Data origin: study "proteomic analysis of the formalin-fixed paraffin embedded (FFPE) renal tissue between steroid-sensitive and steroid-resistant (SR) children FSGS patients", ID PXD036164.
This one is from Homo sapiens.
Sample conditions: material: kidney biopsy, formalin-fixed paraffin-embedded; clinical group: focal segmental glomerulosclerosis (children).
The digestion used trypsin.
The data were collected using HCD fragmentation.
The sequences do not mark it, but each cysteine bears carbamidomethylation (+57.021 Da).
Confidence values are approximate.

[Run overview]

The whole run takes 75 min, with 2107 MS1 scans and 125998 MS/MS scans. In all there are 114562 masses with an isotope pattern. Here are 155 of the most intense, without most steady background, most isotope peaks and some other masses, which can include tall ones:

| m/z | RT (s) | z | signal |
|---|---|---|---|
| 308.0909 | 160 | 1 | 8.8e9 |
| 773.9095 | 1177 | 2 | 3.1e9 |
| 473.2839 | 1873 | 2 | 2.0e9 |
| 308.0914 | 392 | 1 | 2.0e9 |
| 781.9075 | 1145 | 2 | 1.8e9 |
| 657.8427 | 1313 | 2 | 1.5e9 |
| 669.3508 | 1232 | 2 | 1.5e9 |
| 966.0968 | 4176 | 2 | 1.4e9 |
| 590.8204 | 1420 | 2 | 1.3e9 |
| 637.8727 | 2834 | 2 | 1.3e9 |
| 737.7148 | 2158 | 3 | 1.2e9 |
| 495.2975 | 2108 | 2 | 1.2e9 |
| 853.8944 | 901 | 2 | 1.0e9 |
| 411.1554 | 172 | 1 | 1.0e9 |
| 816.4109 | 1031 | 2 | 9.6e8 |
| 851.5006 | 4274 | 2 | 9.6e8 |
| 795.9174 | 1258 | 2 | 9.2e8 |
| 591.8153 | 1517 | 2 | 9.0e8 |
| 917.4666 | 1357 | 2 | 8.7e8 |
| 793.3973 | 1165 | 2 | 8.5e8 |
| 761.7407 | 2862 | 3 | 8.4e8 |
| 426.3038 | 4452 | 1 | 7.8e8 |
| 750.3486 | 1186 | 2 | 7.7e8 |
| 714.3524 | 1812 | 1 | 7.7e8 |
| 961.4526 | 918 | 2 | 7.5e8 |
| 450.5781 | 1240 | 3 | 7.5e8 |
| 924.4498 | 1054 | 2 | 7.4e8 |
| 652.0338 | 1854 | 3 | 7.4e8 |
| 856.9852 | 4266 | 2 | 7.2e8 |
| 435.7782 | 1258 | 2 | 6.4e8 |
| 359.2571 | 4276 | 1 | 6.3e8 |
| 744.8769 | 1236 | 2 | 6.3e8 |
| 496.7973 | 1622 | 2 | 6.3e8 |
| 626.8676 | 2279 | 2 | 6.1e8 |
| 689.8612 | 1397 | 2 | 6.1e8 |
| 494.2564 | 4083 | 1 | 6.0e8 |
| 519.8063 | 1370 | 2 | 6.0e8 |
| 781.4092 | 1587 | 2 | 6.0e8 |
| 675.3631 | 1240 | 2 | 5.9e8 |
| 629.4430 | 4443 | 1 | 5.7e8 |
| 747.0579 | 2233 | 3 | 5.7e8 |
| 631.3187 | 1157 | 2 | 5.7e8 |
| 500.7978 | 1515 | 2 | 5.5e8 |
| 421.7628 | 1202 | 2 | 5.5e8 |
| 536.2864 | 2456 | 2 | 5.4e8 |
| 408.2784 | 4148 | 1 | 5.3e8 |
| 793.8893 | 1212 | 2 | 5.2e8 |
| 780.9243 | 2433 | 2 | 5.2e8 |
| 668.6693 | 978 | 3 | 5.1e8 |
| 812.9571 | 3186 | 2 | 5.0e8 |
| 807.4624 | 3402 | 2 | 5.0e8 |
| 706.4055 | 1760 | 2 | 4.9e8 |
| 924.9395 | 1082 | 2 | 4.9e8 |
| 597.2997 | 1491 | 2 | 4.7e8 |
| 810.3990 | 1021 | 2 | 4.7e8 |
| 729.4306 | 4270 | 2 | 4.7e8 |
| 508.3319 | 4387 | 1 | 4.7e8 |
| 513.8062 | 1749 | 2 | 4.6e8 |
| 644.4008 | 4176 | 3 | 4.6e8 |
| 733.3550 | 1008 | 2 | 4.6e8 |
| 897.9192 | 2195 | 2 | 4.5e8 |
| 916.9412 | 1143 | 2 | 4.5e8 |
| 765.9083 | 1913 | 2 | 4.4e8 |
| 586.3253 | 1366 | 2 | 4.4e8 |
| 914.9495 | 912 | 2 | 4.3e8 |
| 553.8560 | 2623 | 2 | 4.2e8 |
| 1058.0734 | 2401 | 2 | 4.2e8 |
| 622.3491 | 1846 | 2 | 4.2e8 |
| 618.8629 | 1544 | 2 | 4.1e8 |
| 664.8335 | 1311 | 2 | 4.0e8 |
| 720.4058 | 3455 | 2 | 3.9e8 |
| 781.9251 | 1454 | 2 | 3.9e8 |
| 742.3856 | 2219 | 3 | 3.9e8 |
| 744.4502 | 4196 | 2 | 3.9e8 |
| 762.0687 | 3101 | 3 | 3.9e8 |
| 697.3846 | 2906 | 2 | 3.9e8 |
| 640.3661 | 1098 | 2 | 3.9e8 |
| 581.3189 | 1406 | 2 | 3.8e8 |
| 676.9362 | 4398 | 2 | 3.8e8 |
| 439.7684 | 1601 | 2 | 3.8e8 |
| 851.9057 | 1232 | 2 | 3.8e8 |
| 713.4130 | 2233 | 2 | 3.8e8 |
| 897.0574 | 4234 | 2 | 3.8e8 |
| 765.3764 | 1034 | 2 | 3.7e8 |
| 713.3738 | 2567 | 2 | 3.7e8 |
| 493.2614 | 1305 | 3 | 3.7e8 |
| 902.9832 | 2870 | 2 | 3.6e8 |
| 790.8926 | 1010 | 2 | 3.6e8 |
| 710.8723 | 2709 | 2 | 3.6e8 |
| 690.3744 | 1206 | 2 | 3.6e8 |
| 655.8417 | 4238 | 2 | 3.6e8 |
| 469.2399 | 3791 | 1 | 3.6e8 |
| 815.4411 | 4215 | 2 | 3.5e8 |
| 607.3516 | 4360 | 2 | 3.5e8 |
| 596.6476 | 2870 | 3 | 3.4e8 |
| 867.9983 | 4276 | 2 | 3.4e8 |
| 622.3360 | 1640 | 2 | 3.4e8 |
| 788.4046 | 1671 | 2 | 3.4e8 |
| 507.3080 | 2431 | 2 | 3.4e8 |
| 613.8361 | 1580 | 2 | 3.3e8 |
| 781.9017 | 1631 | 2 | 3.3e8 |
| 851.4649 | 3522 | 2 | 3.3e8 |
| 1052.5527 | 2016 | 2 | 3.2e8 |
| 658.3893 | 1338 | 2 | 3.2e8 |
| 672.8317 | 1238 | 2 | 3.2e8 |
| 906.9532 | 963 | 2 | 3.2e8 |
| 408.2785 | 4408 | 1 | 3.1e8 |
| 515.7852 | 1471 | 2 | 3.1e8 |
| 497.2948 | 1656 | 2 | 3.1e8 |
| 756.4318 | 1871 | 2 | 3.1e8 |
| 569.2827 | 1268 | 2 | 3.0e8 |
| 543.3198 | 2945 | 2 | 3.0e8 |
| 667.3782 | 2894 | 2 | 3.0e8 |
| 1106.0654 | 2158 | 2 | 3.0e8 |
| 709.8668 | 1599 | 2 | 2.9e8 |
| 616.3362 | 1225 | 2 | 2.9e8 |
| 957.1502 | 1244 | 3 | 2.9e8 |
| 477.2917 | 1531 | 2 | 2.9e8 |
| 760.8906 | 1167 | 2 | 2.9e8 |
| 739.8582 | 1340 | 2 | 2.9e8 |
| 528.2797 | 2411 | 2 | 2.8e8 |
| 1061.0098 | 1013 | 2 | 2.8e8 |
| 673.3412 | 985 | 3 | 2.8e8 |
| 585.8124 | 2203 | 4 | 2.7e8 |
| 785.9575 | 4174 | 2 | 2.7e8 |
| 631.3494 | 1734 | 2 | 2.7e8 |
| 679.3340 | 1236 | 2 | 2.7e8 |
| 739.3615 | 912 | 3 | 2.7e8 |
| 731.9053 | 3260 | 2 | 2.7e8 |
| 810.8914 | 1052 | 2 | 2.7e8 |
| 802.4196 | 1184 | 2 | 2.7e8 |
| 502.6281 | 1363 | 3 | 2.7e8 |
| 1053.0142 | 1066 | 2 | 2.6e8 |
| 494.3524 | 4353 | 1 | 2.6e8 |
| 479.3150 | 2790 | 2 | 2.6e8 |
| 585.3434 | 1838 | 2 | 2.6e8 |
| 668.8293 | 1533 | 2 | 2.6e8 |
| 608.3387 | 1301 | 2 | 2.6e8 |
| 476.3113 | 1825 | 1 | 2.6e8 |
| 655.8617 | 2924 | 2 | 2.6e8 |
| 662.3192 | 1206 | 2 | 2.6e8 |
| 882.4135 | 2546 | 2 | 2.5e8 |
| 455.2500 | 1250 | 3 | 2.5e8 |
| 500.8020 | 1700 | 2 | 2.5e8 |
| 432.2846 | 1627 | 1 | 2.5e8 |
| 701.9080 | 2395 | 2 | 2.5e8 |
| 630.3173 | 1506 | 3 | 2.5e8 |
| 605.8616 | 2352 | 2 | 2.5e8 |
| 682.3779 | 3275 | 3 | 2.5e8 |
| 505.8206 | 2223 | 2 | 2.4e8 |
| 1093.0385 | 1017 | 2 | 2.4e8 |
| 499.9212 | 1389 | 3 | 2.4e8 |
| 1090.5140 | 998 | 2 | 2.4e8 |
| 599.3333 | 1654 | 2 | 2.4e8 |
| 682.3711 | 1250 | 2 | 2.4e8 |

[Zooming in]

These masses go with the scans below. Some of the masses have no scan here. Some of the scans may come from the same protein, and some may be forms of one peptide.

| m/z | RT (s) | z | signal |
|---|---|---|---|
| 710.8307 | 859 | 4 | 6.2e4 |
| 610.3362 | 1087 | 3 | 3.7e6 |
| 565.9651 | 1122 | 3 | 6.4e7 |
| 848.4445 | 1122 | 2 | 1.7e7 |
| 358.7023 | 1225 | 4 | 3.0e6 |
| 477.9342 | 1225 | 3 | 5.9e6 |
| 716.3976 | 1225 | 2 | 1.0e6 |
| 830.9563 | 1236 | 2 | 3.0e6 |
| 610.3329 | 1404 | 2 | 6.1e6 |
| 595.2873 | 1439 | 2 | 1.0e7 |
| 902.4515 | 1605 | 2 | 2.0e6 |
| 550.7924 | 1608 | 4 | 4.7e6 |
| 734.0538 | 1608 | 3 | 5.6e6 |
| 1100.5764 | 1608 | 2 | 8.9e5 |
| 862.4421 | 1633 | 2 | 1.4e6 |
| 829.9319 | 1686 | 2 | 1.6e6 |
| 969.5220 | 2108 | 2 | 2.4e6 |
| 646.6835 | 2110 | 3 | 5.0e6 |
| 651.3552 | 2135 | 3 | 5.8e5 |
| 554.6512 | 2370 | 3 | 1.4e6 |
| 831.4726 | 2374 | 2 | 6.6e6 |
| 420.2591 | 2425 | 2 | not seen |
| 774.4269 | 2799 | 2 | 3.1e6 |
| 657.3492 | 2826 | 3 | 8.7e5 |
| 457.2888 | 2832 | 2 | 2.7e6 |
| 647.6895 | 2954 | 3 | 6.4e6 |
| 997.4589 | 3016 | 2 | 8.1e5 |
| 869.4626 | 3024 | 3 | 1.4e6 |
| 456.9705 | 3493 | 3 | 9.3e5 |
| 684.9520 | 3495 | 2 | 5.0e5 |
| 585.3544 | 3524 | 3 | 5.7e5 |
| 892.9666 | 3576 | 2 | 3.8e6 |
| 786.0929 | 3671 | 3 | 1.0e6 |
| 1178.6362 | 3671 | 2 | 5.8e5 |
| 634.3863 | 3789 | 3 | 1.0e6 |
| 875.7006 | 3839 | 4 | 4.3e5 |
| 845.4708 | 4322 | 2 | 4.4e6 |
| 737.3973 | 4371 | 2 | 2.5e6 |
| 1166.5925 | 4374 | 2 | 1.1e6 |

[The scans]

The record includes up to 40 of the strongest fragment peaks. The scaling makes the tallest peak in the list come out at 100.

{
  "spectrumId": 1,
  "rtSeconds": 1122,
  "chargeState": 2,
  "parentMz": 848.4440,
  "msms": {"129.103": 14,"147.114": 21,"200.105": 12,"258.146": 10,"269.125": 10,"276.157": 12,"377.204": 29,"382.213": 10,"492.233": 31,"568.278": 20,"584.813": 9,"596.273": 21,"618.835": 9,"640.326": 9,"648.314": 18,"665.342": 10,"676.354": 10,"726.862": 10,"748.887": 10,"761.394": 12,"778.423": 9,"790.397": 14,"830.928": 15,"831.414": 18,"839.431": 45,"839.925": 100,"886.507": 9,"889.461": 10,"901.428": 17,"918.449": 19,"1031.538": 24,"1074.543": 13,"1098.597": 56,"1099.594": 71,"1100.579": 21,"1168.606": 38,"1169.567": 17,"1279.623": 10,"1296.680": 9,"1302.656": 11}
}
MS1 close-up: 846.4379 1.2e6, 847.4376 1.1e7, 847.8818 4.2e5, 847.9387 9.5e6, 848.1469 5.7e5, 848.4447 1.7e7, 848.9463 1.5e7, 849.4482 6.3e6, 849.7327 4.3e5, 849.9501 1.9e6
Ion assignments: y1-H2O = 129.10 | y1 = 147.11 | b2 = 200.11 | y2-H2O = 258.15 | b3-H2O = 269.13 | y2 = 276.16 | y3 = 377.20 | b4-H2O = 382.21 | y4 = 492.23 | y10 2+ = 584.81 | y11-NH3 2+ = 640.33 | b6-NH3 = 648.31 | b6 = 665.34 | y6 = 676.35 | y13 2+ = 748.89 | b7-NH3 = 761.39 | b7 = 778.42 | y7 = 790.40 | precursor-H2O 2+ = 839.43 | precursor-NH3 2+ = 839.93 | b8-NH3 = 889.46 | y8-NH3 = 901.43 | y8 = 918.45 | y9 = 1031.54 | b10-NH3 = 1074.54 | y10 = 1168.61 | y11-NH3 = 1279.62 | y11 = 1296.68 | b12-NH3 = 1302.66
Interpretation: QASIQHIQNAIDTEK
Confidence: 0.99
Also possible: none found
From: ATP synthase peripheral stalk subunit b, mitochondrial (ATP5PB, P24539)

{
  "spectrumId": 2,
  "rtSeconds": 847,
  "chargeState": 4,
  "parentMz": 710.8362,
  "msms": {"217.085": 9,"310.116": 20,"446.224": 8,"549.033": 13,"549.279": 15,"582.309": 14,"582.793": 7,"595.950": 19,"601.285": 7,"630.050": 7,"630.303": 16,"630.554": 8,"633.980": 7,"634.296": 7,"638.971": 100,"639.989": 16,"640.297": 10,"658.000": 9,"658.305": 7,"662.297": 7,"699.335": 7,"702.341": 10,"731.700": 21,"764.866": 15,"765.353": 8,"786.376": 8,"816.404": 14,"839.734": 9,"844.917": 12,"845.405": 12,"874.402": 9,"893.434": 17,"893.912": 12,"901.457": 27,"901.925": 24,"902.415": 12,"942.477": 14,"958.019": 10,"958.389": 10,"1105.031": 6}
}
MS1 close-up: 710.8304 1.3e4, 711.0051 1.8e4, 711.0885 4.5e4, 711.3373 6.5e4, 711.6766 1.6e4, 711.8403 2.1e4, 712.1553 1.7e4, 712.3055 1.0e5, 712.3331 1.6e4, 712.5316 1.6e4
Ion assignments: no assignments
Interpretation: no reliable match

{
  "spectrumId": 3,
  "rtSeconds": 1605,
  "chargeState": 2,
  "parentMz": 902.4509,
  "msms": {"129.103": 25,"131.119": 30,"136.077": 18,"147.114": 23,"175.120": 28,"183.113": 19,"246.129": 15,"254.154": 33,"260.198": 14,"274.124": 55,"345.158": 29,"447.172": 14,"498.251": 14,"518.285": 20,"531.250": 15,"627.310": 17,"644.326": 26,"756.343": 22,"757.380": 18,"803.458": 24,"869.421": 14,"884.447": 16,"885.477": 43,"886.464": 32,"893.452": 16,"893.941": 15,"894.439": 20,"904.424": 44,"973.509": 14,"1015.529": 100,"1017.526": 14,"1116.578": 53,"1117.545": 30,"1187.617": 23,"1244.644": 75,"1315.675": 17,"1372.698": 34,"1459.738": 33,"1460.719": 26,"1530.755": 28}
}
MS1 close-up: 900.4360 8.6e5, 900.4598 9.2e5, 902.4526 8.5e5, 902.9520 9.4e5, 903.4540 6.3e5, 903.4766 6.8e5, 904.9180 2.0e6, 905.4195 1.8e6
Ion assignments: y1-H2O = 129.10 | y1 = 147.11 | a2 = 246.13 | y2 = 260.20 | b2 = 274.12 | b3 = 345.16 | y4 = 518.29 | y16-NH3 2+ = 757.38 | y7 = 803.46 | precursor-H2O 2+ = 893.45 | precursor-NH3 2+ = 893.94 | precursor-NH3 2+ M+1 = 894.44 | y9 = 1015.53 | y10 = 1116.58 | y11 = 1187.62 | y12 = 1244.64 | y13 = 1315.68 | y14 = 1372.70 | y15 = 1459.74 | y16 = 1530.76
Interpretation: LCASGAGATPDTAIEEIK
Confidence: 0.99
Also possible: none found
From: Cytosolic Fe-S cluster assembly factor NUBP1 (NUBP1, P53384)

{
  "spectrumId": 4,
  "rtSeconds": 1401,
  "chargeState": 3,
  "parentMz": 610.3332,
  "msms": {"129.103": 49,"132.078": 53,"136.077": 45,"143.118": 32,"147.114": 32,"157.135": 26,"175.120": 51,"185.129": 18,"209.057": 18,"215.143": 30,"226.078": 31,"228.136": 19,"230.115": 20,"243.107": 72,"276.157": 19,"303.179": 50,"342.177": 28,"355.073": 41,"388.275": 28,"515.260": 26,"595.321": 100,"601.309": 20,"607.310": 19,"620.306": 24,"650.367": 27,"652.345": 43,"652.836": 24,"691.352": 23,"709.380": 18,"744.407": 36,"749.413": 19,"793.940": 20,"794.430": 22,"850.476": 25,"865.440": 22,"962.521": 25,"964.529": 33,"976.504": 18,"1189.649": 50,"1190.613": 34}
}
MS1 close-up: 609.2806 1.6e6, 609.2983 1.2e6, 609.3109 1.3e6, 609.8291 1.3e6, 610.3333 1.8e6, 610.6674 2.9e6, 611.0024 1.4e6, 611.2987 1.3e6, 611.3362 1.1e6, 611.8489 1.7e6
Ion assignments: no assignments
Interpretation: unassigned

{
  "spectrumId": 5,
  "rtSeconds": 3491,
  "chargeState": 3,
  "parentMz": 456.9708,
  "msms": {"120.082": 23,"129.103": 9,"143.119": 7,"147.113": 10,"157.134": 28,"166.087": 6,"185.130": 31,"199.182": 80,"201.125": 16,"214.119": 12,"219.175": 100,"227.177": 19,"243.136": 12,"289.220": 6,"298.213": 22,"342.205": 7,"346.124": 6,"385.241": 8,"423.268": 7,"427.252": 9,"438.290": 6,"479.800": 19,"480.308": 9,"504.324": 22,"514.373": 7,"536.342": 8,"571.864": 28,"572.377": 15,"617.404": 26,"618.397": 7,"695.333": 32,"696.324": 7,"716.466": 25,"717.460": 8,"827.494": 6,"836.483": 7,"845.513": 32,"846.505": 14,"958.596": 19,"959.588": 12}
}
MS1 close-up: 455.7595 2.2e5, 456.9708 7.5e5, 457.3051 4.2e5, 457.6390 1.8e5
Ion assignments: y1-H2O = 129.10 | y1 = 147.11 | internal IA-CO = 157.13 | internal IA = 185.13 | a2 = 199.18 | internal LS = 201.13 | b2 = 227.18 | internal LE = 243.14 | y2 = 289.22 | b3 = 298.21 | internal LEV = 342.21 | y8 2+ = 479.80 | y4 = 504.32 | y9 2+ = 536.34 | y10 2+ = 571.86 | y5 = 617.40 | y6 = 716.47 | y7-H2O = 827.49 | y7 = 845.51 | y8 = 958.60
Interpretation: LIALLEVLSQK(+14.02)K
Confidence: 0.90
Also possible: none found
From: Filamin-A (FLNA, P21333)

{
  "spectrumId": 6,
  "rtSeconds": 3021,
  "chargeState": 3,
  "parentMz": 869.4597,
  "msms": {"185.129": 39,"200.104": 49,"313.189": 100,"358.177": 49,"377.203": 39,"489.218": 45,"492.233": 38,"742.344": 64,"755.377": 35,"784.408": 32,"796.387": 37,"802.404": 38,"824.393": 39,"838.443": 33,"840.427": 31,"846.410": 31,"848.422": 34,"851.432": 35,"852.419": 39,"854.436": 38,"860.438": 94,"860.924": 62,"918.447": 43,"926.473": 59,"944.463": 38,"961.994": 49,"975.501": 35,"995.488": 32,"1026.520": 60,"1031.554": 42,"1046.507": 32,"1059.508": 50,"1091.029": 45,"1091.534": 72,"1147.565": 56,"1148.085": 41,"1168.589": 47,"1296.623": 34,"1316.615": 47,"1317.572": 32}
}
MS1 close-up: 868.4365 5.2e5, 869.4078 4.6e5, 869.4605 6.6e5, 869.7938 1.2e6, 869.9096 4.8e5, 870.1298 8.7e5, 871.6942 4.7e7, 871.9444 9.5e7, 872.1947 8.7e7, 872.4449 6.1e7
Compared with scan 1, the neutral mass is about 910.48 Da heavier. Recurring here: scan 1's y3, y4, y8, y9 and y10.
Ion assignments: b2 = 185.13 | b3 = 313.19 | y3 = 377.20 | y4 = 492.23 | y14 2+ = 784.41 | y15 2+ = 848.42 | y8 = 918.45 | y16 2+ = 926.47 | y17 2+ = 961.99 | y18 2+ = 1026.52 | y9 = 1031.55 | y19 2+ = 1091.03 | y19 2+ M+1 = 1091.53 | y20 2+ = 1147.57 | y10 = 1168.59
Interpretation: LAQLEEAK(+27.99)QASIQHIQNAIDTEK
Confidence: 0.90
Also possible: none found
From: ATP synthase peripheral stalk subunit b, mitochondrial (ATP5PB, P24539)

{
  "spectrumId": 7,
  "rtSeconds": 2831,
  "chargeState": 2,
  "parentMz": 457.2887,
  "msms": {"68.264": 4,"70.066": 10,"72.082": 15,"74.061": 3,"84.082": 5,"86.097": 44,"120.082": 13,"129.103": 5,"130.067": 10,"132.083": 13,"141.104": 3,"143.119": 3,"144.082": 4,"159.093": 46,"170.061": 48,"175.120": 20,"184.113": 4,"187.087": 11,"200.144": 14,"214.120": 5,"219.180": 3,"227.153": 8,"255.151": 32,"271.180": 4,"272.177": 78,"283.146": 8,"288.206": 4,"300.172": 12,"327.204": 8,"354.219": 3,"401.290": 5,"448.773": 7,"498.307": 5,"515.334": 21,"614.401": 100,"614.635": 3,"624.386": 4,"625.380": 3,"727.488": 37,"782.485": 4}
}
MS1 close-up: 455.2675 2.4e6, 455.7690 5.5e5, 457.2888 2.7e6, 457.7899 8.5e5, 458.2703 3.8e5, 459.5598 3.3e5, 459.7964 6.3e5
Ion assignments: V immonium = 72.08 | L/I immonium = 86.10 | W immonium = 159.09 | y1 = 175.12 | internal VN = 214.12 | y2-NH3 = 271.18 | a2 = 272.18 | y2 = 288.21 | b2 = 300.17 | internal IVN = 327.20 | y3 = 401.29 | precursor-NH3 2+ = 448.77 | y4-NH3 = 498.31 | y4 = 515.33 | y5 = 614.40 | y6 = 727.49
Interpretation: WIVNLIR
Confidence: 0.99
Also possible: none found
From: Eukaryotic translation initiation factor 3 subunit E (EIF3E, P60228)

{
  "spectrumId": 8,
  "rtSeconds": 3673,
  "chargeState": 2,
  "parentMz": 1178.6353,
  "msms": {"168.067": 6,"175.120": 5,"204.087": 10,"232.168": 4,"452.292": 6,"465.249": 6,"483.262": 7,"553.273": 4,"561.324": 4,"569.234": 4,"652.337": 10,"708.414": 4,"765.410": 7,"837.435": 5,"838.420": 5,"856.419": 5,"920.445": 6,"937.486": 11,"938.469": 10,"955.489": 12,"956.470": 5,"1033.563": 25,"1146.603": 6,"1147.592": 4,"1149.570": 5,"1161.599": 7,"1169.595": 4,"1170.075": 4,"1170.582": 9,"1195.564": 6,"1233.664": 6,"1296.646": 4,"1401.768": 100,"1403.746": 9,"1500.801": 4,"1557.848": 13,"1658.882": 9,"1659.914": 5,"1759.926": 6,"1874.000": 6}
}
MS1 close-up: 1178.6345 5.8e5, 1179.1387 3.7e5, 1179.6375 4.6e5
Ion assignments: no assignments
Interpretation: unassigned

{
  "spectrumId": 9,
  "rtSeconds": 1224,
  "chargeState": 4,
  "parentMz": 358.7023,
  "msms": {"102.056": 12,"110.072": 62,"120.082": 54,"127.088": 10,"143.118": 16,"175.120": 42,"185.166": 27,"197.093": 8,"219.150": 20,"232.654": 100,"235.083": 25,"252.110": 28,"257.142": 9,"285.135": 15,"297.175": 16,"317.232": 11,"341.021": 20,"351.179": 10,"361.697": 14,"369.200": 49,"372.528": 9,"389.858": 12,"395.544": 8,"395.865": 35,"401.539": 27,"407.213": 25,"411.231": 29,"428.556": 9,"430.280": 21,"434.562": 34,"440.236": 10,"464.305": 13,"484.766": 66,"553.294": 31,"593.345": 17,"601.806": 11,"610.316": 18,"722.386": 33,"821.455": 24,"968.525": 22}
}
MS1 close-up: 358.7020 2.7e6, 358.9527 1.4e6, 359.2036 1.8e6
Ion assignments: E immonium = 102.06 | H immonium = 110.07 | F immonium = 120.08 | y1 = 175.12 | a2 = 185.17 | y3 2+ = 232.65 | internal NH = 252.11 | internal HF-CO = 257.14 | internal HF = 285.14 | y4 2+ = 297.18 | y2 = 317.23 | internal VNH = 351.18 | y5 2+ = 361.70 | y8 3+ = 369.20 | y9 3+ = 407.21 | y6 2+ = 411.23 | y10 3+ = 440.24 | y3 = 464.31 | y7 2+ = 484.77 | y8 2+ = 553.29 | y4 = 593.35 | y9-NH3 2+ = 601.81 | y9 2+ = 610.32 | y5 = 722.39 | y6 = 821.46 | y7 = 968.53
Interpretation: LVNHFVEEFK(+14.02)R
Confidence: 0.90
Also possible: none found
From: Heat shock 70 kDa protein 1A (HSPA1A, P0DMV8)

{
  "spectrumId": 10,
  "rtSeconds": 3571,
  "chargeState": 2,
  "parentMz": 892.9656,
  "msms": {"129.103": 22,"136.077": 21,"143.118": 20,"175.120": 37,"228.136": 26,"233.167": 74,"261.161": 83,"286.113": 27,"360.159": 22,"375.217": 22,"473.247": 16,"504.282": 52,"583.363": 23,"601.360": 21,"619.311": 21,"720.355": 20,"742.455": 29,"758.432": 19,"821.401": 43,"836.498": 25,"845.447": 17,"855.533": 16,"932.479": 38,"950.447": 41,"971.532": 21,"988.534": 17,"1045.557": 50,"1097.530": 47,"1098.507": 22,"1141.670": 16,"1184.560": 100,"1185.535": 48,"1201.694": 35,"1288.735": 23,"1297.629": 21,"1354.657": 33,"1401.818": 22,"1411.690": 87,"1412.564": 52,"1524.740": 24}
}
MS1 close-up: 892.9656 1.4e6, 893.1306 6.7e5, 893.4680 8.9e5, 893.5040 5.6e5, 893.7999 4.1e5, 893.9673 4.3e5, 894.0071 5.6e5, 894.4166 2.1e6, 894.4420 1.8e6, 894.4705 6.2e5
Ion assignments: y1 = 175.12 | internal IGG = 228.14 | a2 = 233.17 | b2 = 261.16 | y4 = 504.28 | b6-H2O = 583.36 | b6 = 601.36 | y5 = 619.31 | y6 = 720.36 | y7 = 821.40 | y8 = 950.45 | y9 = 1097.53 | y10 = 1184.56 | y11 = 1297.63 | y12 = 1354.66 | y13 = 1411.69 | y14 = 1524.74
Interpretation: LFIGGLSFETTDESLR
Confidence: 0.99
Also possible: none found
From: Heterogeneous nuclear ribonucleoprotein A1 (HNRNPA1, P09651) (or a close relative)

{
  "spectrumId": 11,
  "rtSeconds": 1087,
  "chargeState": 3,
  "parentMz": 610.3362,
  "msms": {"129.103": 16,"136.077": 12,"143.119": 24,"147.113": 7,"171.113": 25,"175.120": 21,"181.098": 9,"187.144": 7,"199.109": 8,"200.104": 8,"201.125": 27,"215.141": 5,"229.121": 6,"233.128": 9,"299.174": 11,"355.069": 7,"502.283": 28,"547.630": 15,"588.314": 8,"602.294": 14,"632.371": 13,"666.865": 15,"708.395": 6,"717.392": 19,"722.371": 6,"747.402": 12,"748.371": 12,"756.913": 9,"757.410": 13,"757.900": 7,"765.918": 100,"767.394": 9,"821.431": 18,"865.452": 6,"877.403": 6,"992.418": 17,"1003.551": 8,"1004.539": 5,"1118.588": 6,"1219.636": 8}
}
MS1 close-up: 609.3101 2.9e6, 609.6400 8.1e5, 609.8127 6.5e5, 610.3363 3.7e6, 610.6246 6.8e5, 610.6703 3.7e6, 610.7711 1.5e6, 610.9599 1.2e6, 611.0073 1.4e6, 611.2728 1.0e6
Ion assignments: a2 = 143.12 | b2 = 171.11 | y1 = 175.12 | internal PT-H2O = 181.10 | internal TI-CO = 187.14 | internal PT = 199.11 | internal AQ = 200.10 | internal TV = 201.13 | internal TI = 215.14 | b3 = 299.17 | y9 2+ = 502.28 | y6 = 632.37 | y12 2+ = 666.87 | y13 2+ = 717.39 | y7 = 747.40 | y14-H2O 2+ = 756.91 | y14-NH3 2+ = 757.41 | y14 2+ = 765.92 | y15-NH3 2+ = 821.43 | y16 2+ = 865.45 | y9 = 1003.55 | y10 = 1118.59 | y11 = 1219.64
Interpretation: VAQPTITDNK(+14.02)DGTVTVR
Confidence: 0.85
Also possible: none found
From: Filamin-A (FLNA, P21333)

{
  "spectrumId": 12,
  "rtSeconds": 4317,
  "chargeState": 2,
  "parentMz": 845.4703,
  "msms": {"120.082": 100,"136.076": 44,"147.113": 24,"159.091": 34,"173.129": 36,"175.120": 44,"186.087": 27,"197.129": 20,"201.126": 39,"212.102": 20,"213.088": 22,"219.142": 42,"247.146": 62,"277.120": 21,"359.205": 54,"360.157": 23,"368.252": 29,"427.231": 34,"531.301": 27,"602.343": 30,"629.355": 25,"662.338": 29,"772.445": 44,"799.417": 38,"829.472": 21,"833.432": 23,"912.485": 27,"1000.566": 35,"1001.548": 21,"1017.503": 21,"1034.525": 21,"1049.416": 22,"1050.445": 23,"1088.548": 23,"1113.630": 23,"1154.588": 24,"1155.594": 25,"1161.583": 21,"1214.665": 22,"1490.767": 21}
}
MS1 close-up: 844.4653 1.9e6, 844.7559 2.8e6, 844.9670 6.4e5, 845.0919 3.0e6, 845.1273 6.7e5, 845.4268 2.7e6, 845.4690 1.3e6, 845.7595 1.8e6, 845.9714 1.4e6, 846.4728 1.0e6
Ion assignments: no assignments
Interpretation: no peptide assigned

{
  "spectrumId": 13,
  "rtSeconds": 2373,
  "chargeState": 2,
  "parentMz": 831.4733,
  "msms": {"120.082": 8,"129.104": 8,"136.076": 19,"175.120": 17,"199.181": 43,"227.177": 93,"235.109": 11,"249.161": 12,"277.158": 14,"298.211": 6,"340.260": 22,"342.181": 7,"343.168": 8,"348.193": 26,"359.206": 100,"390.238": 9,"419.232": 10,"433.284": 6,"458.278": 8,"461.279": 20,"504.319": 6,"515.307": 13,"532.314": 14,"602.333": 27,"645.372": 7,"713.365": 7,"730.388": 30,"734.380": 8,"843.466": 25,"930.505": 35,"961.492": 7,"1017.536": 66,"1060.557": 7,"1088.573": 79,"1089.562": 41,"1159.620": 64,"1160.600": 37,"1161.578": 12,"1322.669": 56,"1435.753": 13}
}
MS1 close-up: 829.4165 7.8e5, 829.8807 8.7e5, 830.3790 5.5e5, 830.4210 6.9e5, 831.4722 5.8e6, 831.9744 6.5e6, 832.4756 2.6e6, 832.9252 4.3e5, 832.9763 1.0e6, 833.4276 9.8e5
Ion assignments: Y immonium = 136.08 | y1 = 175.12 | a2 = 199.18 | b2 = 227.18 | internal YA = 235.11 | internal IY-CO = 249.16 | internal IY = 277.16 | b3 = 340.26 | y3-NH3 = 342.18 | internal IYA = 348.19 | y3 = 359.21 | internal LIY = 390.24 | internal IYAA = 419.23 | y4 = 458.28 | internal LIYA = 461.28 | y6 = 602.33 | y7-NH3 = 713.37 | y7 = 730.39 | y8 = 843.47 | y9 = 930.51 | y10 = 1017.54 | y11 = 1088.57 | y12 = 1159.62 | y13 = 1322.67 | y14 = 1435.75
Interpretation: LLIYAASSLQSGVPSR
Confidence: 0.99
Also possible: none found
From: Immunoglobulin kappa variable 1-39 (IGKV1-39, P01597) (or a close relative)

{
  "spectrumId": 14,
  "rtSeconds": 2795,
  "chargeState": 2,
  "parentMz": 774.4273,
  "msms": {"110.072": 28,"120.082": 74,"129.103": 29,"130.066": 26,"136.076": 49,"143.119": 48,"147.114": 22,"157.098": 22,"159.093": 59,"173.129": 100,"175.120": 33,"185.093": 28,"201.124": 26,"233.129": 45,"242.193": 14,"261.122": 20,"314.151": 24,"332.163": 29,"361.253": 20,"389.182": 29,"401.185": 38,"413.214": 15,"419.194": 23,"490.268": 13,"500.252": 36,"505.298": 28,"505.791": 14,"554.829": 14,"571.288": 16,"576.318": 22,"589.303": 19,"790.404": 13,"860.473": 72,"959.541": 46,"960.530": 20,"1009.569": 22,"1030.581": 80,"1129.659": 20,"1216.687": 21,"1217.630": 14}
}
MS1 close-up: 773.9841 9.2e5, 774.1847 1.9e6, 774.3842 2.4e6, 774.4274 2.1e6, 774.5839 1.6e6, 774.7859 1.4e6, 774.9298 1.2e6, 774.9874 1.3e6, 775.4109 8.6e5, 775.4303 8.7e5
Ion assignments: no assignments
Interpretation: no confident match

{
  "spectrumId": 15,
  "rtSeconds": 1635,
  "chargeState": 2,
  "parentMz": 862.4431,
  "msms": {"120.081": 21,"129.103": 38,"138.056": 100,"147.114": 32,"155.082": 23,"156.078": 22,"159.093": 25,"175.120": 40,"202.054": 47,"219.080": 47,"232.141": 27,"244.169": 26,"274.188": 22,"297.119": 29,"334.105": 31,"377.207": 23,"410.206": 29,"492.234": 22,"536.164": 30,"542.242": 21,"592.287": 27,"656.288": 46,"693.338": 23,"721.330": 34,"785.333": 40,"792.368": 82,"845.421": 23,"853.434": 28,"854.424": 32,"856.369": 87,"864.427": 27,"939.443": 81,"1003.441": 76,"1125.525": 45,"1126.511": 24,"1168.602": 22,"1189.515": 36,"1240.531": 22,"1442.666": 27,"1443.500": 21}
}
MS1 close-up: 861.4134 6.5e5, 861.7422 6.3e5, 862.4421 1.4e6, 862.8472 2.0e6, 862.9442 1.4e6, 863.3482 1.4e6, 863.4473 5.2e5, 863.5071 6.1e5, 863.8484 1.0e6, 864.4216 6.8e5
Ion assignments: y1-H2O = 129.10 | y1 = 147.11 | b3-H2O = 297.12 | y3 = 377.21 | b4-H2O = 410.21 | y4 = 492.23 | b6 = 693.34 | precursor-H2O 2+ = 853.43 | y10 = 1168.60
Interpretation: (+27.99)-QASIQHIQNAIDTEK
Confidence: 0.40
Also possible: none found
From: ATP synthase peripheral stalk subunit b, mitochondrial (ATP5PB, P24539), if the peptide is right

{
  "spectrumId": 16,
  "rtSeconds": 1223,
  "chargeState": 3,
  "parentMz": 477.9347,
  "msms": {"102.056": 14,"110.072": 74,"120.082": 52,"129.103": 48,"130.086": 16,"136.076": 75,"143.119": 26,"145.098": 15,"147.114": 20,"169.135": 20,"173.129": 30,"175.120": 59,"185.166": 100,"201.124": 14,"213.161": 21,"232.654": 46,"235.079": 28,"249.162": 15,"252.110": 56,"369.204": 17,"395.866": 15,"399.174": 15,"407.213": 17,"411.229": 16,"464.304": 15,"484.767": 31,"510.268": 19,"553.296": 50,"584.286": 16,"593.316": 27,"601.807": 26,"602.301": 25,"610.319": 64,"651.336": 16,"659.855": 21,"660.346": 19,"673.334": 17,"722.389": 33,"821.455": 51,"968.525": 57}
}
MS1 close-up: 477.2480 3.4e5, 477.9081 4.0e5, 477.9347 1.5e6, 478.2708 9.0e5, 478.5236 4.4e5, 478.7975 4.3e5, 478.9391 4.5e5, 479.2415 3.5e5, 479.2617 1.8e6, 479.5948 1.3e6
Same neutral mass as scan 9, at another charge and at about the same time. Shared peaks include that scan's y5, y6, y6 2+, y7, y7 2+, y8 2+, y9 2+ and y9 3+.
Ion assignments: E immonium = 102.06 | H immonium = 110.07 | F immonium = 120.08 | y1 = 175.12 | a2 = 185.17 | b2 = 213.16 | y3 2+ = 232.65 | internal NH = 252.11 | y9 3+ = 407.21 | y6 2+ = 411.23 | y3 = 464.30 | y7 2+ = 484.77 | y8 2+ = 553.30 | y9-NH3 2+ = 601.81 | y9 2+ = 610.32 | y10-NH3 2+ = 651.34 | y10 2+ = 659.86 | y5 = 722.39 | y6 = 821.46 | y7 = 968.53
Interpretation: LVNHFVEEFK(+14.02)R
Confidence: 0.85
Also possible: none found
From: Heat shock 70 kDa protein 1A (HSPA1A, P0DMV8)

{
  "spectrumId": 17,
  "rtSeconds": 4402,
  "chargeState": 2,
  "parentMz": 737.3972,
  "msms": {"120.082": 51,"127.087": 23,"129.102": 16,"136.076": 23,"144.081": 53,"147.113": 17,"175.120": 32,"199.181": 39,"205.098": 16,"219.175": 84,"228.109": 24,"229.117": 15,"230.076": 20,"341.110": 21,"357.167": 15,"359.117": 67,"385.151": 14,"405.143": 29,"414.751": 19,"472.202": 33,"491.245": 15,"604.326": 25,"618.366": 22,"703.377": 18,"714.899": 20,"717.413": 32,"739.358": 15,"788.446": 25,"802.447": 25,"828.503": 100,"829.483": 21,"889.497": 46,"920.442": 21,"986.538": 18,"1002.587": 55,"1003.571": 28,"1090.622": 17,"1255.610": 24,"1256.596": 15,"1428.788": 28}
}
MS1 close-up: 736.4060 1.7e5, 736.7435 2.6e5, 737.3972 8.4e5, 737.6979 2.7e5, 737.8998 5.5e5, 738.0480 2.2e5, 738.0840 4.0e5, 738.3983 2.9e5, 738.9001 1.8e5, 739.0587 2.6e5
Ion assignments: y1 = 175.12 | b2 = 230.08 | b3-H2O = 341.11 | b3 = 359.12 | b4 = 472.20 | y4 = 491.25 | y5 = 604.33 | y6 = 717.41 | b7-H2O = 739.36 | y7 = 788.45 | y8 = 889.50 | y9 = 1002.59
Interpretation: (+27.99)-SNEILTAIIQGMR
Confidence: 0.80
Also possible: S(+27.99)NEILTAIIQGMR, 0.05
From: Importin subunit beta-1 (KPNB1, Q14974)

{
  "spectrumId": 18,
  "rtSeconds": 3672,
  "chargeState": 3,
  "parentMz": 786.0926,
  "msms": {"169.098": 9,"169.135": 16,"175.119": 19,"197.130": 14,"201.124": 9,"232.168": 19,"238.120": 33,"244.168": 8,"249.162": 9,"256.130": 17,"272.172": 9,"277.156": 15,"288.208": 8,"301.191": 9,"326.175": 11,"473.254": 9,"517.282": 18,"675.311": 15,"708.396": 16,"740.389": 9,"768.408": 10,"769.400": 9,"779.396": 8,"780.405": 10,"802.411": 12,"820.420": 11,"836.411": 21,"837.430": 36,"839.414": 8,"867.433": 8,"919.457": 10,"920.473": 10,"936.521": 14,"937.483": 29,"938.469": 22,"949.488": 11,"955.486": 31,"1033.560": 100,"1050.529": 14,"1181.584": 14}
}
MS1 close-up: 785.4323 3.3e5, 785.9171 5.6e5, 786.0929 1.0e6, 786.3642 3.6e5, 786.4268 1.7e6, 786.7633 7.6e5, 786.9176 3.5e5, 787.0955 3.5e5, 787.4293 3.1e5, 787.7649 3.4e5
Ion assignments: no assignments
Interpretation: not identified

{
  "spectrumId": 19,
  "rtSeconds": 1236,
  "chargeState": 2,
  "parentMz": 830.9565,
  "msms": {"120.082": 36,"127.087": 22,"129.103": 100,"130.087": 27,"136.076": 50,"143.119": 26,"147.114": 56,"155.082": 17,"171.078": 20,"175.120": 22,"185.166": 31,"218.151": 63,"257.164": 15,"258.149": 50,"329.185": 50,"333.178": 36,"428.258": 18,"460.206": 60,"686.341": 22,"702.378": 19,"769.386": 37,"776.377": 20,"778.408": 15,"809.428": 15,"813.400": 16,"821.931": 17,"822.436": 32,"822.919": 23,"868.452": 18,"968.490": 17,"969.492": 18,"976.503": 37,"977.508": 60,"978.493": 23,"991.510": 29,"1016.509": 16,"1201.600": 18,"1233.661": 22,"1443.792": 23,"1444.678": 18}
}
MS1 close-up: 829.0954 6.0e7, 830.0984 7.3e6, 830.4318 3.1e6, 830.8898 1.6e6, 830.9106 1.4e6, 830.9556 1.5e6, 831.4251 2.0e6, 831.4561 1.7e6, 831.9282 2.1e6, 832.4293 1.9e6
Ion assignments: F immonium = 120.08 | y1-H2O = 129.10 | y1-NH3 = 130.09 | y1 = 147.11 | y2 = 218.15 | b3 = 258.15 | b4 = 329.19 | y3 = 333.18 | b5 = 428.26 | y13 2+ = 702.38 | precursor-NH3 2+ = 822.44 | y9 = 977.51 | y11 = 1233.66
Interpretation: TGVAVNK(+14.02)PAEFTVDAK
Confidence: 0.35
Also possible: none found
From: Filamin-A (FLNA, P21333), if the peptide is right

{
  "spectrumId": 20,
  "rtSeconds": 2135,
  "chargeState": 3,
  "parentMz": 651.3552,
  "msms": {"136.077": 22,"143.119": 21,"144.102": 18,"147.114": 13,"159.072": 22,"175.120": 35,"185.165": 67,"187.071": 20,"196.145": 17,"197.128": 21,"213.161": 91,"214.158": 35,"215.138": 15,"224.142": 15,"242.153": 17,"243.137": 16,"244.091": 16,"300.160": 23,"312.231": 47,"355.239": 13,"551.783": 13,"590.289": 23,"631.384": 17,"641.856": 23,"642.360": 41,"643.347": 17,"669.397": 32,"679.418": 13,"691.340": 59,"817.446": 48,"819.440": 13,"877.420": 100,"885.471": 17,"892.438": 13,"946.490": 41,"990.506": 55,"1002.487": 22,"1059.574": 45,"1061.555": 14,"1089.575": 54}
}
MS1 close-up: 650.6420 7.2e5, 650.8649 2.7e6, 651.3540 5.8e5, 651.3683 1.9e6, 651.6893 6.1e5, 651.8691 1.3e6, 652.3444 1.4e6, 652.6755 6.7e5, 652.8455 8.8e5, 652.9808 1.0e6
Ion assignments: y1 = 147.11 | b2 = 187.07 | b3 = 244.09 | y6 = 669.40 | y8 = 885.47
Interpretation: DAGEGLLAVQITDPEGK(+14.02)PK
Confidence: 0.15
Also possible: DAGEGLLAVQITDPEGKPK(+14.02), 0.15; DAGEGLLAVQITDPE(+14.02)GKPK, 0.05
From: Filamin-A (FLNA, P21333), if the peptide is right

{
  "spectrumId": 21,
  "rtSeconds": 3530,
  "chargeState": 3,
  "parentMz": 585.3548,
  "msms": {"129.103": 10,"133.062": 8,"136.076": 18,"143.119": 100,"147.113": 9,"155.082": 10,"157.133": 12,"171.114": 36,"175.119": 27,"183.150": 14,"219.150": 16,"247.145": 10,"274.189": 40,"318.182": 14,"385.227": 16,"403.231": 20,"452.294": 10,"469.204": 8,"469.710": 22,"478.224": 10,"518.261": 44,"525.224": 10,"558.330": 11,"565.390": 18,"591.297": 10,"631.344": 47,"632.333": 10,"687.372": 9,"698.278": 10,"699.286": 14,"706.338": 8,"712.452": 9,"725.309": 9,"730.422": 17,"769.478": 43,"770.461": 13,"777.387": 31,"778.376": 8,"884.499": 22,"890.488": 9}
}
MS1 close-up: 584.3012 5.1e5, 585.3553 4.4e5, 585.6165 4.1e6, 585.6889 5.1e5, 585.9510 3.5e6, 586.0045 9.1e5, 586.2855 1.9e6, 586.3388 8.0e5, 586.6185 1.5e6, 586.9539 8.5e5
Ion assignments: no assignments
Interpretation: no peptide assigned

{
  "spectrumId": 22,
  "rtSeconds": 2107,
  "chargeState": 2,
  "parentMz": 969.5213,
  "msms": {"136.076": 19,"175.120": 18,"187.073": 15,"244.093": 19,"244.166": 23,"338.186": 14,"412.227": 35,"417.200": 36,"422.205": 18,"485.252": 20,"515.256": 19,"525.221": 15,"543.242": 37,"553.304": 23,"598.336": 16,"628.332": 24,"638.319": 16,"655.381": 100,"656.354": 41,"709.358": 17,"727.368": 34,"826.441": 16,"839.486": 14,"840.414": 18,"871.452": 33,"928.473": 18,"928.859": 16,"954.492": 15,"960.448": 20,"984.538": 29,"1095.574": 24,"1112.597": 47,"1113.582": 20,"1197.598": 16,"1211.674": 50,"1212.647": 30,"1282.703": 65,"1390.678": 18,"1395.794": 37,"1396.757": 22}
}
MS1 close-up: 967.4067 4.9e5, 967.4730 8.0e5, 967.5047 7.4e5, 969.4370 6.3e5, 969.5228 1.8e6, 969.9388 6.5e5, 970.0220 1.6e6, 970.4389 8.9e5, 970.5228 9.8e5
Ion assignments: b2 = 187.07 | b3 = 244.09 | y2 = 244.17 | b6 = 543.24 | b7-H2O = 638.32 | y6 = 655.38 | b8-H2O = 709.36 | b8 = 727.37 | b9 = 826.44 | y8 = 871.45 | b10 = 954.49 | y9 = 984.54 | y10-NH3 = 1095.57 | y10 = 1112.60 | y11 = 1211.67 | y12 = 1282.70 | y13 = 1395.79
Interpretation: DAGEGLLAVQITDPEGKPK
Confidence: 0.99
Also possible: none found
From: Filamin-A (FLNA, P21333)

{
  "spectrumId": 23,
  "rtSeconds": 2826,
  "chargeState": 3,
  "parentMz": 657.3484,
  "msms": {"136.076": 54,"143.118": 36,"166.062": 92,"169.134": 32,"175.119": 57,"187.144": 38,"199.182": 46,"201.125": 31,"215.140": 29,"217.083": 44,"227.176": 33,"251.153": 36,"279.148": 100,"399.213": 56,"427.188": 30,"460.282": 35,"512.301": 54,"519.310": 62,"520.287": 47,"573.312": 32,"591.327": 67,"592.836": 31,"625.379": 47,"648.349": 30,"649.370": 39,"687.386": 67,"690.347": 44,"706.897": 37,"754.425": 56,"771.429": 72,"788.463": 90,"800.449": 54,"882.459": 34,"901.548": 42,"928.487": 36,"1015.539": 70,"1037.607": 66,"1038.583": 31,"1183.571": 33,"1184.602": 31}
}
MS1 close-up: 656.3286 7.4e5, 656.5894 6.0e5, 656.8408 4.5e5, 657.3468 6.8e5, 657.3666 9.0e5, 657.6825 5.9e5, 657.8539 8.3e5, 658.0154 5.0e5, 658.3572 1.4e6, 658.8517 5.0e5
Ion assignments: b1 = 166.06 | y1 = 175.12 | a2 = 251.15 | b2 = 279.15 | y3 = 399.21 | y4 = 512.30 | b4 = 520.29 | b5-H2O = 573.31 | b5 = 591.33 | y5 = 625.38 | y12 2+ = 690.35 | y6 = 754.43 | y10 = 1183.57
Interpretation: (+27.99)-HLLQAPVDDAQEILHSR
Confidence: 0.85
Also possible: none found
From: Protein transport protein Sec23A (SEC23A, Q15436)

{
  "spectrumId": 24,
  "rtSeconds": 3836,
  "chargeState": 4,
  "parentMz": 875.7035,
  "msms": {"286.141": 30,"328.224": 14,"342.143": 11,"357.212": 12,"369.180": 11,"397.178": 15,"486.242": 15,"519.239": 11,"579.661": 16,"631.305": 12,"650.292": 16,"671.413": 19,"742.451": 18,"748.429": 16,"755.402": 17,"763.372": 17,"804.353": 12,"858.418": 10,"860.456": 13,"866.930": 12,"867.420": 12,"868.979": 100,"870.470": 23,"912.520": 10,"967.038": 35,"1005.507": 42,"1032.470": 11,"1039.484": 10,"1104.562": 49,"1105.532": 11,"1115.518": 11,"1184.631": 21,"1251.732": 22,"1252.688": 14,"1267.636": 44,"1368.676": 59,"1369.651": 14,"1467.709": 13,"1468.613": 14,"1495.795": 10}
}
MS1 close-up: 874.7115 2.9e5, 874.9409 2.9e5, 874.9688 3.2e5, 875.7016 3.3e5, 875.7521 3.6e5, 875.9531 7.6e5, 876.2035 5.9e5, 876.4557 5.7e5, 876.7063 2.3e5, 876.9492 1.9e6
Ion assignments: internal DGVP = 369.18 | y17 3+ = 579.66 | y6 = 671.41 | y7 = 742.45 | y14 2+ = 748.43 | b7 = 804.35 | y17-NH3 2+ = 860.46 | y17 2+ = 868.98 | y19 2+ = 967.04 | b9 = 1032.47 | y12 = 1251.73 | b13 = 1468.61
Interpretation: EEGPYEVEVTYDGVPVPGSPFPLEAVAPTK(+14.02)PSK
Confidence: 0.35
Also possible: none found
From: Filamin-A (FLNA, P21333), if the peptide is right

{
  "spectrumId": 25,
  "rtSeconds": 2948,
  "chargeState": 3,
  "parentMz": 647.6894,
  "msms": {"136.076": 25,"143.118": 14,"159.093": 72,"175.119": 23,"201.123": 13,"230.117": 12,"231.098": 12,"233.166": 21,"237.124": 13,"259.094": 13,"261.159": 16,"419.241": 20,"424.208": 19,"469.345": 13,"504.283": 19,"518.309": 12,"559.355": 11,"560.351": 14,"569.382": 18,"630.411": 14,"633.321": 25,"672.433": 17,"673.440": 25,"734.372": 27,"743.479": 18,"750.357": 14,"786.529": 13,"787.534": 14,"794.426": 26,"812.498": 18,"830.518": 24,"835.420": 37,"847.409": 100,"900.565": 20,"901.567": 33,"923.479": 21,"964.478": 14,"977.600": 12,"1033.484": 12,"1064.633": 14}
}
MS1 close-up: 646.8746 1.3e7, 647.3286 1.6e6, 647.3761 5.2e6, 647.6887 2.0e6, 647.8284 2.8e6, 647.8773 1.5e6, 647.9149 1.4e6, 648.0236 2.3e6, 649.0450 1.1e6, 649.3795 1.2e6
Ion assignments: no assignments
Interpretation: unknown

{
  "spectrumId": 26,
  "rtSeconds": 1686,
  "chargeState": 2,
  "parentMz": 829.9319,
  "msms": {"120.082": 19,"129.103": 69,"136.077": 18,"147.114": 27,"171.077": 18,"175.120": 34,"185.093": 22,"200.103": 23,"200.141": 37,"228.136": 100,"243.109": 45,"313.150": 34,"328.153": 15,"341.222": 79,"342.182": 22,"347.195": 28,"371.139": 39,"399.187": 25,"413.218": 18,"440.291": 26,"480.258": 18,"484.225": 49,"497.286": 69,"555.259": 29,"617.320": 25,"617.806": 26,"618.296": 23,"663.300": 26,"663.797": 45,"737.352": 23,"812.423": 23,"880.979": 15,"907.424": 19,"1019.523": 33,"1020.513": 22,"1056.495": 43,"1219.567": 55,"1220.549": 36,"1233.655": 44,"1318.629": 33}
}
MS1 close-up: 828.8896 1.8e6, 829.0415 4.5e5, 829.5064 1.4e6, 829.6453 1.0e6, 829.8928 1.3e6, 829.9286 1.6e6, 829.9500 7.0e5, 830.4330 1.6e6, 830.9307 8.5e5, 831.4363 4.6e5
Ion assignments: F immonium = 120.08 | y1-H2O = 129.10 | y1 = 147.11 | y2-H2O = 200.14 | b2 = 243.11 | b3 = 342.18 | b4 = 413.22 | y9 = 1019.52
Interpretation: NQVALNPQNTVFDAK
Confidence: 0.90
Also possible: none found
From: Heat shock 70 kDa protein 1A (HSPA1A, P0DMV8)

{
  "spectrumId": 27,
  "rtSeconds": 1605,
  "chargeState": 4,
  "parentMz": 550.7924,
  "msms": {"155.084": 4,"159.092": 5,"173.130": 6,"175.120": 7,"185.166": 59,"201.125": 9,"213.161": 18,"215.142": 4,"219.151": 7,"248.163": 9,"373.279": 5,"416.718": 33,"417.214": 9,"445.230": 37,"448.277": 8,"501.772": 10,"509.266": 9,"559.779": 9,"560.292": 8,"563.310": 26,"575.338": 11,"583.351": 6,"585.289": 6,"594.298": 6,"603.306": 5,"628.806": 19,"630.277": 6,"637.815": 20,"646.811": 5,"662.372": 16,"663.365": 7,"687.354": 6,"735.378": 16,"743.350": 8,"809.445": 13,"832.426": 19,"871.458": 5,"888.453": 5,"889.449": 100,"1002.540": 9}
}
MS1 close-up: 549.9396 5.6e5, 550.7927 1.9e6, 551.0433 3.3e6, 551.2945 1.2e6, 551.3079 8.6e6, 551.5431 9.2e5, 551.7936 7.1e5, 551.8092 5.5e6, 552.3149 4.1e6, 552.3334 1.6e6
Ion assignments: a2 = 185.17 | b2 = 213.16 | y2 = 248.16 | y4 = 448.28 | b9 2+ = 509.27 | b10 2+ = 559.78 | y5 = 563.31 | b11-H2O 2+ = 594.30 | b11 2+ = 603.31 | b12-H2O 2+ = 637.82 | b12 2+ = 646.81 | y6 = 662.37 | b13-H2O 2+ = 687.35 | y7 = 809.45 | b8-NH3 = 871.46 | b8 = 888.45
Interpretation: LVSNHSLHETSSVFVDSLTK
Confidence: 0.99
Also possible: none found
From: Filamin-A (FLNA, P21333)
Probably co-isolated: VLGPCSDILK/2 at m/z 551.31, with y5 = 575.34 | y6 = 735.38 | y7 = 832.43 | y8 = 889.45 | y9 = 1002.54

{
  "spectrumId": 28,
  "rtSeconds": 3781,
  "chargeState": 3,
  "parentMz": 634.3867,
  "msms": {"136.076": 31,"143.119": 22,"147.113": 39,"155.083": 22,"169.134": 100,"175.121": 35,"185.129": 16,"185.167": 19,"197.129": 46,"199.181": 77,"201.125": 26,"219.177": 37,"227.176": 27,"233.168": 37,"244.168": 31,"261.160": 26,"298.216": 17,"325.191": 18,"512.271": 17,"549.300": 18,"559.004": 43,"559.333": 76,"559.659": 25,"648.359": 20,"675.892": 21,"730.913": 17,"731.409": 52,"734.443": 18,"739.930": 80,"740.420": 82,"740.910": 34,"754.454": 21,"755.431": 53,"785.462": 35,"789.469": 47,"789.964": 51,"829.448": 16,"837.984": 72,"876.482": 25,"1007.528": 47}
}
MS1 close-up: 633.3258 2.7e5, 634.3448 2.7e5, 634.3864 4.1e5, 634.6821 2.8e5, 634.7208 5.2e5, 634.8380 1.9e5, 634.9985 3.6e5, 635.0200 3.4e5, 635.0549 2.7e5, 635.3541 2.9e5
Ion assignments: y1 = 147.11 | a2 = 199.18 | b2 = 227.18 | y11 2+ = 675.89 | y12-H2O 2+ = 730.91 | y12-NH3 2+ = 731.41 | y12 2+ = 739.93 | y13 2+ = 789.47 | y13 2+ M+1 = 789.96 | y14 2+ = 837.98
Interpretation: LLPVQENFLLK(+14.02)FQGIK
Confidence: 0.25
Also possible: LLPVQE(+14.02)NFLLKFQGIK, 0.10
From: Calbindin (CALB1, P05937), if the peptide is right

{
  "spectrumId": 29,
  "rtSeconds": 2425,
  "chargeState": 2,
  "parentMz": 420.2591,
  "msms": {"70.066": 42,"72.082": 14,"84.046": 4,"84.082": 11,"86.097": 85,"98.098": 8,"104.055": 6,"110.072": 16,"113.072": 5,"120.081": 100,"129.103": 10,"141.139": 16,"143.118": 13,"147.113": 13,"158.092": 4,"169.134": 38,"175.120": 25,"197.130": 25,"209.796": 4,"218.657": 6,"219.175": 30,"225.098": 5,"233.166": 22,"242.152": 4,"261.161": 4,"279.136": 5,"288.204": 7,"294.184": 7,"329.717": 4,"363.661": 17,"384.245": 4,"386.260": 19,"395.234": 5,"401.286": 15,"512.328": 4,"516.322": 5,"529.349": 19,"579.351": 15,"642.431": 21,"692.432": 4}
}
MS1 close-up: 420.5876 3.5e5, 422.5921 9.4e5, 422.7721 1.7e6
Ion assignments: K-NH3 immonium = 84.08 | L/I immonium = 86.10 | F immonium = 120.08 | y1-H2O = 129.10 | y1 = 147.11 | a2 = 233.17 | b2 = 261.16 | y2 = 294.18 | y3 = 395.23 | y5 = 579.35 | y6 = 692.43
Interpretation: FLALTFK
Confidence: 0.98
Also possible: none found
From: FYVE, RhoGEF and PH domain-containing protein 5 (FGD5, Q6ZNL6)

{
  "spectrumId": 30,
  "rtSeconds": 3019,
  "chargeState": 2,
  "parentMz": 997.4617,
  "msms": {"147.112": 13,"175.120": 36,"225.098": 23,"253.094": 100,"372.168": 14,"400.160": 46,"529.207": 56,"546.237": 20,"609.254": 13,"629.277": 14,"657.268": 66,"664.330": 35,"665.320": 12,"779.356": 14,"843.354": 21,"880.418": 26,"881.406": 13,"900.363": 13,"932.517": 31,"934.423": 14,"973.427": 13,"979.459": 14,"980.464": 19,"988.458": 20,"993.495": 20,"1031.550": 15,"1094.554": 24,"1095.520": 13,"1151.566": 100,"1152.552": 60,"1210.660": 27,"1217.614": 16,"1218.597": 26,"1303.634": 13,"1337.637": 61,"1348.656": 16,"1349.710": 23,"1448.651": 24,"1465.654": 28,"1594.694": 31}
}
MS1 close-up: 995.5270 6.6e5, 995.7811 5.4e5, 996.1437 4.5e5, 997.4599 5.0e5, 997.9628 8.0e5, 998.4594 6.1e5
Ion assignments: y1 = 175.12 | a2 = 225.10 | b2 = 253.09 | a3 = 372.17 | b3 = 400.16 | b4 = 529.21 | b5 = 657.27 | y5 = 664.33 | y6 = 779.36 | b6 = 843.35 | y7 = 880.42 | b7 = 900.36 | precursor-H2O 2+ = 988.46 | y8 = 993.50 | y9 = 1094.55 | y10 = 1151.57 | y11 = 1337.64 | y12-NH3 = 1448.65
Interpretation: (+27.99)-SHFEQWGTLTDCVVMR
Confidence: 0.90
Also possible: none found
From: Heterogeneous nuclear ribonucleoprotein A1 (HNRNPA1, P09651) (or a close relative)

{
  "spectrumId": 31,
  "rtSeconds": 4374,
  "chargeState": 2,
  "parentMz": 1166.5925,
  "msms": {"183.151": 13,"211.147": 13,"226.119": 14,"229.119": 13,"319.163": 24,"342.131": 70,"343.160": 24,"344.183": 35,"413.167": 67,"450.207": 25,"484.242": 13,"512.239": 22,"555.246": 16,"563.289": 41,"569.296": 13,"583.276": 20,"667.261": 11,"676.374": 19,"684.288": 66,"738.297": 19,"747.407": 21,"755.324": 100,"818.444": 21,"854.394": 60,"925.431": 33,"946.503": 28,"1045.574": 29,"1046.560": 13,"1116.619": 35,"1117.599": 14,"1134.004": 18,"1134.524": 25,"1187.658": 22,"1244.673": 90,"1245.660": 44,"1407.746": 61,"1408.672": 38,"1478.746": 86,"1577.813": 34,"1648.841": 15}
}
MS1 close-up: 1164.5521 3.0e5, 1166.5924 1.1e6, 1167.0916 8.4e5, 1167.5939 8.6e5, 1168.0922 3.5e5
Ion assignments: b2 = 229.12 | y3 = 319.16 | internal PDE = 342.13 | b3 = 343.16 | internal PDEA = 413.17 | y4 = 450.21 | internal PDEAV = 512.24 | b5 = 555.25 | y5 = 563.29 | internal PDEAVA = 583.28 | b6-NH3 = 667.26 | y6 = 676.37 | b6 = 684.29 | b7-NH3 = 738.30 | y7 = 747.41 | b7 = 755.32 | y8 = 818.44 | b8 = 854.39 | b9 = 925.43 | y9 = 946.50 | y10 = 1045.57 | y11 = 1116.62 | y12 = 1187.66 | y13 = 1244.67 | y14 = 1407.75 | y15 = 1478.75 | y16 = 1577.81 | y17 = 1648.84
Interpretation: (+27.99)-SINPDEAVAYGAAVQAAILMGDK
Confidence: 0.85
Also possible: none found
From: Heat shock 70 kDa protein 1A (HSPA1A, P0DMV8) (or a close relative)

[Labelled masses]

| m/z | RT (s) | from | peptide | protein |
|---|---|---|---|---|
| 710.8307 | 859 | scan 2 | not assigned | - |
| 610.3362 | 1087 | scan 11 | VAQPTITDNK(+14.02)DGTVTVR | FLNA |
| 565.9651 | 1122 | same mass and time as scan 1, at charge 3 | QASIQHIQNAIDTEK | ATP5PB |
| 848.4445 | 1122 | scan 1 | QASIQHIQNAIDTEK | ATP5PB |
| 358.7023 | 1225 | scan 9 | LVNHFVEEFK(+14.02)R | HSPA1A |
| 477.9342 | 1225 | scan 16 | LVNHFVEEFK(+14.02)R | HSPA1A |
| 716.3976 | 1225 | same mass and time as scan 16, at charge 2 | LVNHFVEEFK(+14.02)R | HSPA1A |
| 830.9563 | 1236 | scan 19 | TGVAVNK(+14.02)PAEFTVDAK (only a guess) | FLNA, if the peptide is right |
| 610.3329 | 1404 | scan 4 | not assigned | - |
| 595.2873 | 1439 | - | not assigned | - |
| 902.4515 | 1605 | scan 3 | LCASGAGATPDTAIEEIK | NUBP1 |
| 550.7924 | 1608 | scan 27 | LVSNHSLHETSSVFVDSLTK | FLNA |
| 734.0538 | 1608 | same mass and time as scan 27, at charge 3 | LVSNHSLHETSSVFVDSLTK | FLNA |
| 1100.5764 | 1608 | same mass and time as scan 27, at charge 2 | LVSNHSLHETSSVFVDSLTK | FLNA |
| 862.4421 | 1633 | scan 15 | (+27.99)-QASIQHIQNAIDTEK (only a guess) | ATP5PB, if the peptide is right |
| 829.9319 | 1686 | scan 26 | NQVALNPQNTVFDAK | HSPA1A |
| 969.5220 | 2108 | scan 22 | DAGEGLLAVQITDPEGKPK | FLNA |
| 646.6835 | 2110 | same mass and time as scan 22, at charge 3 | DAGEGLLAVQITDPEGKPK | FLNA |
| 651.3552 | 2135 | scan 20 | DAGEGLLAVQITDPEGK(+14.02)PK (only a guess) | FLNA, if the peptide is right |
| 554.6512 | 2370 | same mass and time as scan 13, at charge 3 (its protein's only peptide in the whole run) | LLIYAASSLQSGVPSR | IGKV1-39 (or a close relative) (rests on one peptide) |
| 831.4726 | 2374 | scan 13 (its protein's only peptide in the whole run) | LLIYAASSLQSGVPSR | IGKV1-39 (or a close relative) (rests on one peptide) |
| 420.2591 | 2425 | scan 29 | FLALTFK | FGD5 |
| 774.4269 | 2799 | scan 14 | not assigned | - |
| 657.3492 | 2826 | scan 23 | (+27.99)-HLLQAPVDDAQEILHSR | SEC23A |
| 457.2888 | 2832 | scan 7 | WIVNLIR | EIF3E |
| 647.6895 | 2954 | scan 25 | not assigned | - |
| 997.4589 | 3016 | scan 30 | (+27.99)-SHFEQWGTLTDCVVMR | HNRNPA1 (or a close relative) |
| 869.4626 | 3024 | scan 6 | LAQLEEAK(+27.99)QASIQHIQNAIDTEK | ATP5PB |
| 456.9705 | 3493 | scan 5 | LIALLEVLSQK(+14.02)K | FLNA |
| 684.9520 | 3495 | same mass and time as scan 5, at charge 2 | LIALLEVLSQK(+14.02)K | FLNA |
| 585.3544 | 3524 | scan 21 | not assigned | - |
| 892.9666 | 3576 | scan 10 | LFIGGLSFETTDESLR | HNRNPA1 (or a close relative) |
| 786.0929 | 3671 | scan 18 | not assigned | - |
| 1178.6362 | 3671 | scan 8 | not assigned | - |
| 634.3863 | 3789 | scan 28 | LLPVQENFLLK(+14.02)FQGIK (only a guess) | CALB1, if the peptide is right |
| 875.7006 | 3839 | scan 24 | EEGPYEVEVTYDGVPVPGSPFPLEAVAPTK(+14.02)PSK (only a guess) | FLNA, if the peptide is right |
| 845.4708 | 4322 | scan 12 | not assigned | - |
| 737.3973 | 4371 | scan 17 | (+27.99)-SNEILTAIIQGMR (site uncertain) | KPNB1 |
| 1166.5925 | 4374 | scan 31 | (+27.99)-SINPDEAVAYGAAVQAAILMGDK | HSPA1A (or a close relative) |

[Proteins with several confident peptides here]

- Scans 1 and 6: 2 peptides of ATP synthase peripheral stalk subunit b, mitochondrial (ATP5PB, P24539). These scans cover residues 132-154 of its 256 residues. Scan 15 may belong here too.
- Scans 5, 11, 22 and 27: 4 peptides of Filamin-A (FLNA, P21333). These scans cover residues 77-88, 1574-1592, 1815-1831 and 2521-2540 of its 2647 residues. Scans 19, 20 and 24 may belong here too.
- Scans 9, 16, 26 and 31: 3 peptides of Heat shock 70 kDa protein 1A (HSPA1A, P0DMV8). These scans cover residues 57-71, 237-247 and 362-384 of its 641 residues. 1 of the peptides could also come from a close relative.
- Scans 10 and 30: 2 peptides of Heterogeneous nuclear ribonucleoprotein A1 (HNRNPA1, P09651). These scans cover residues 16-47 of its 372 residues. Each could also come from a close relative.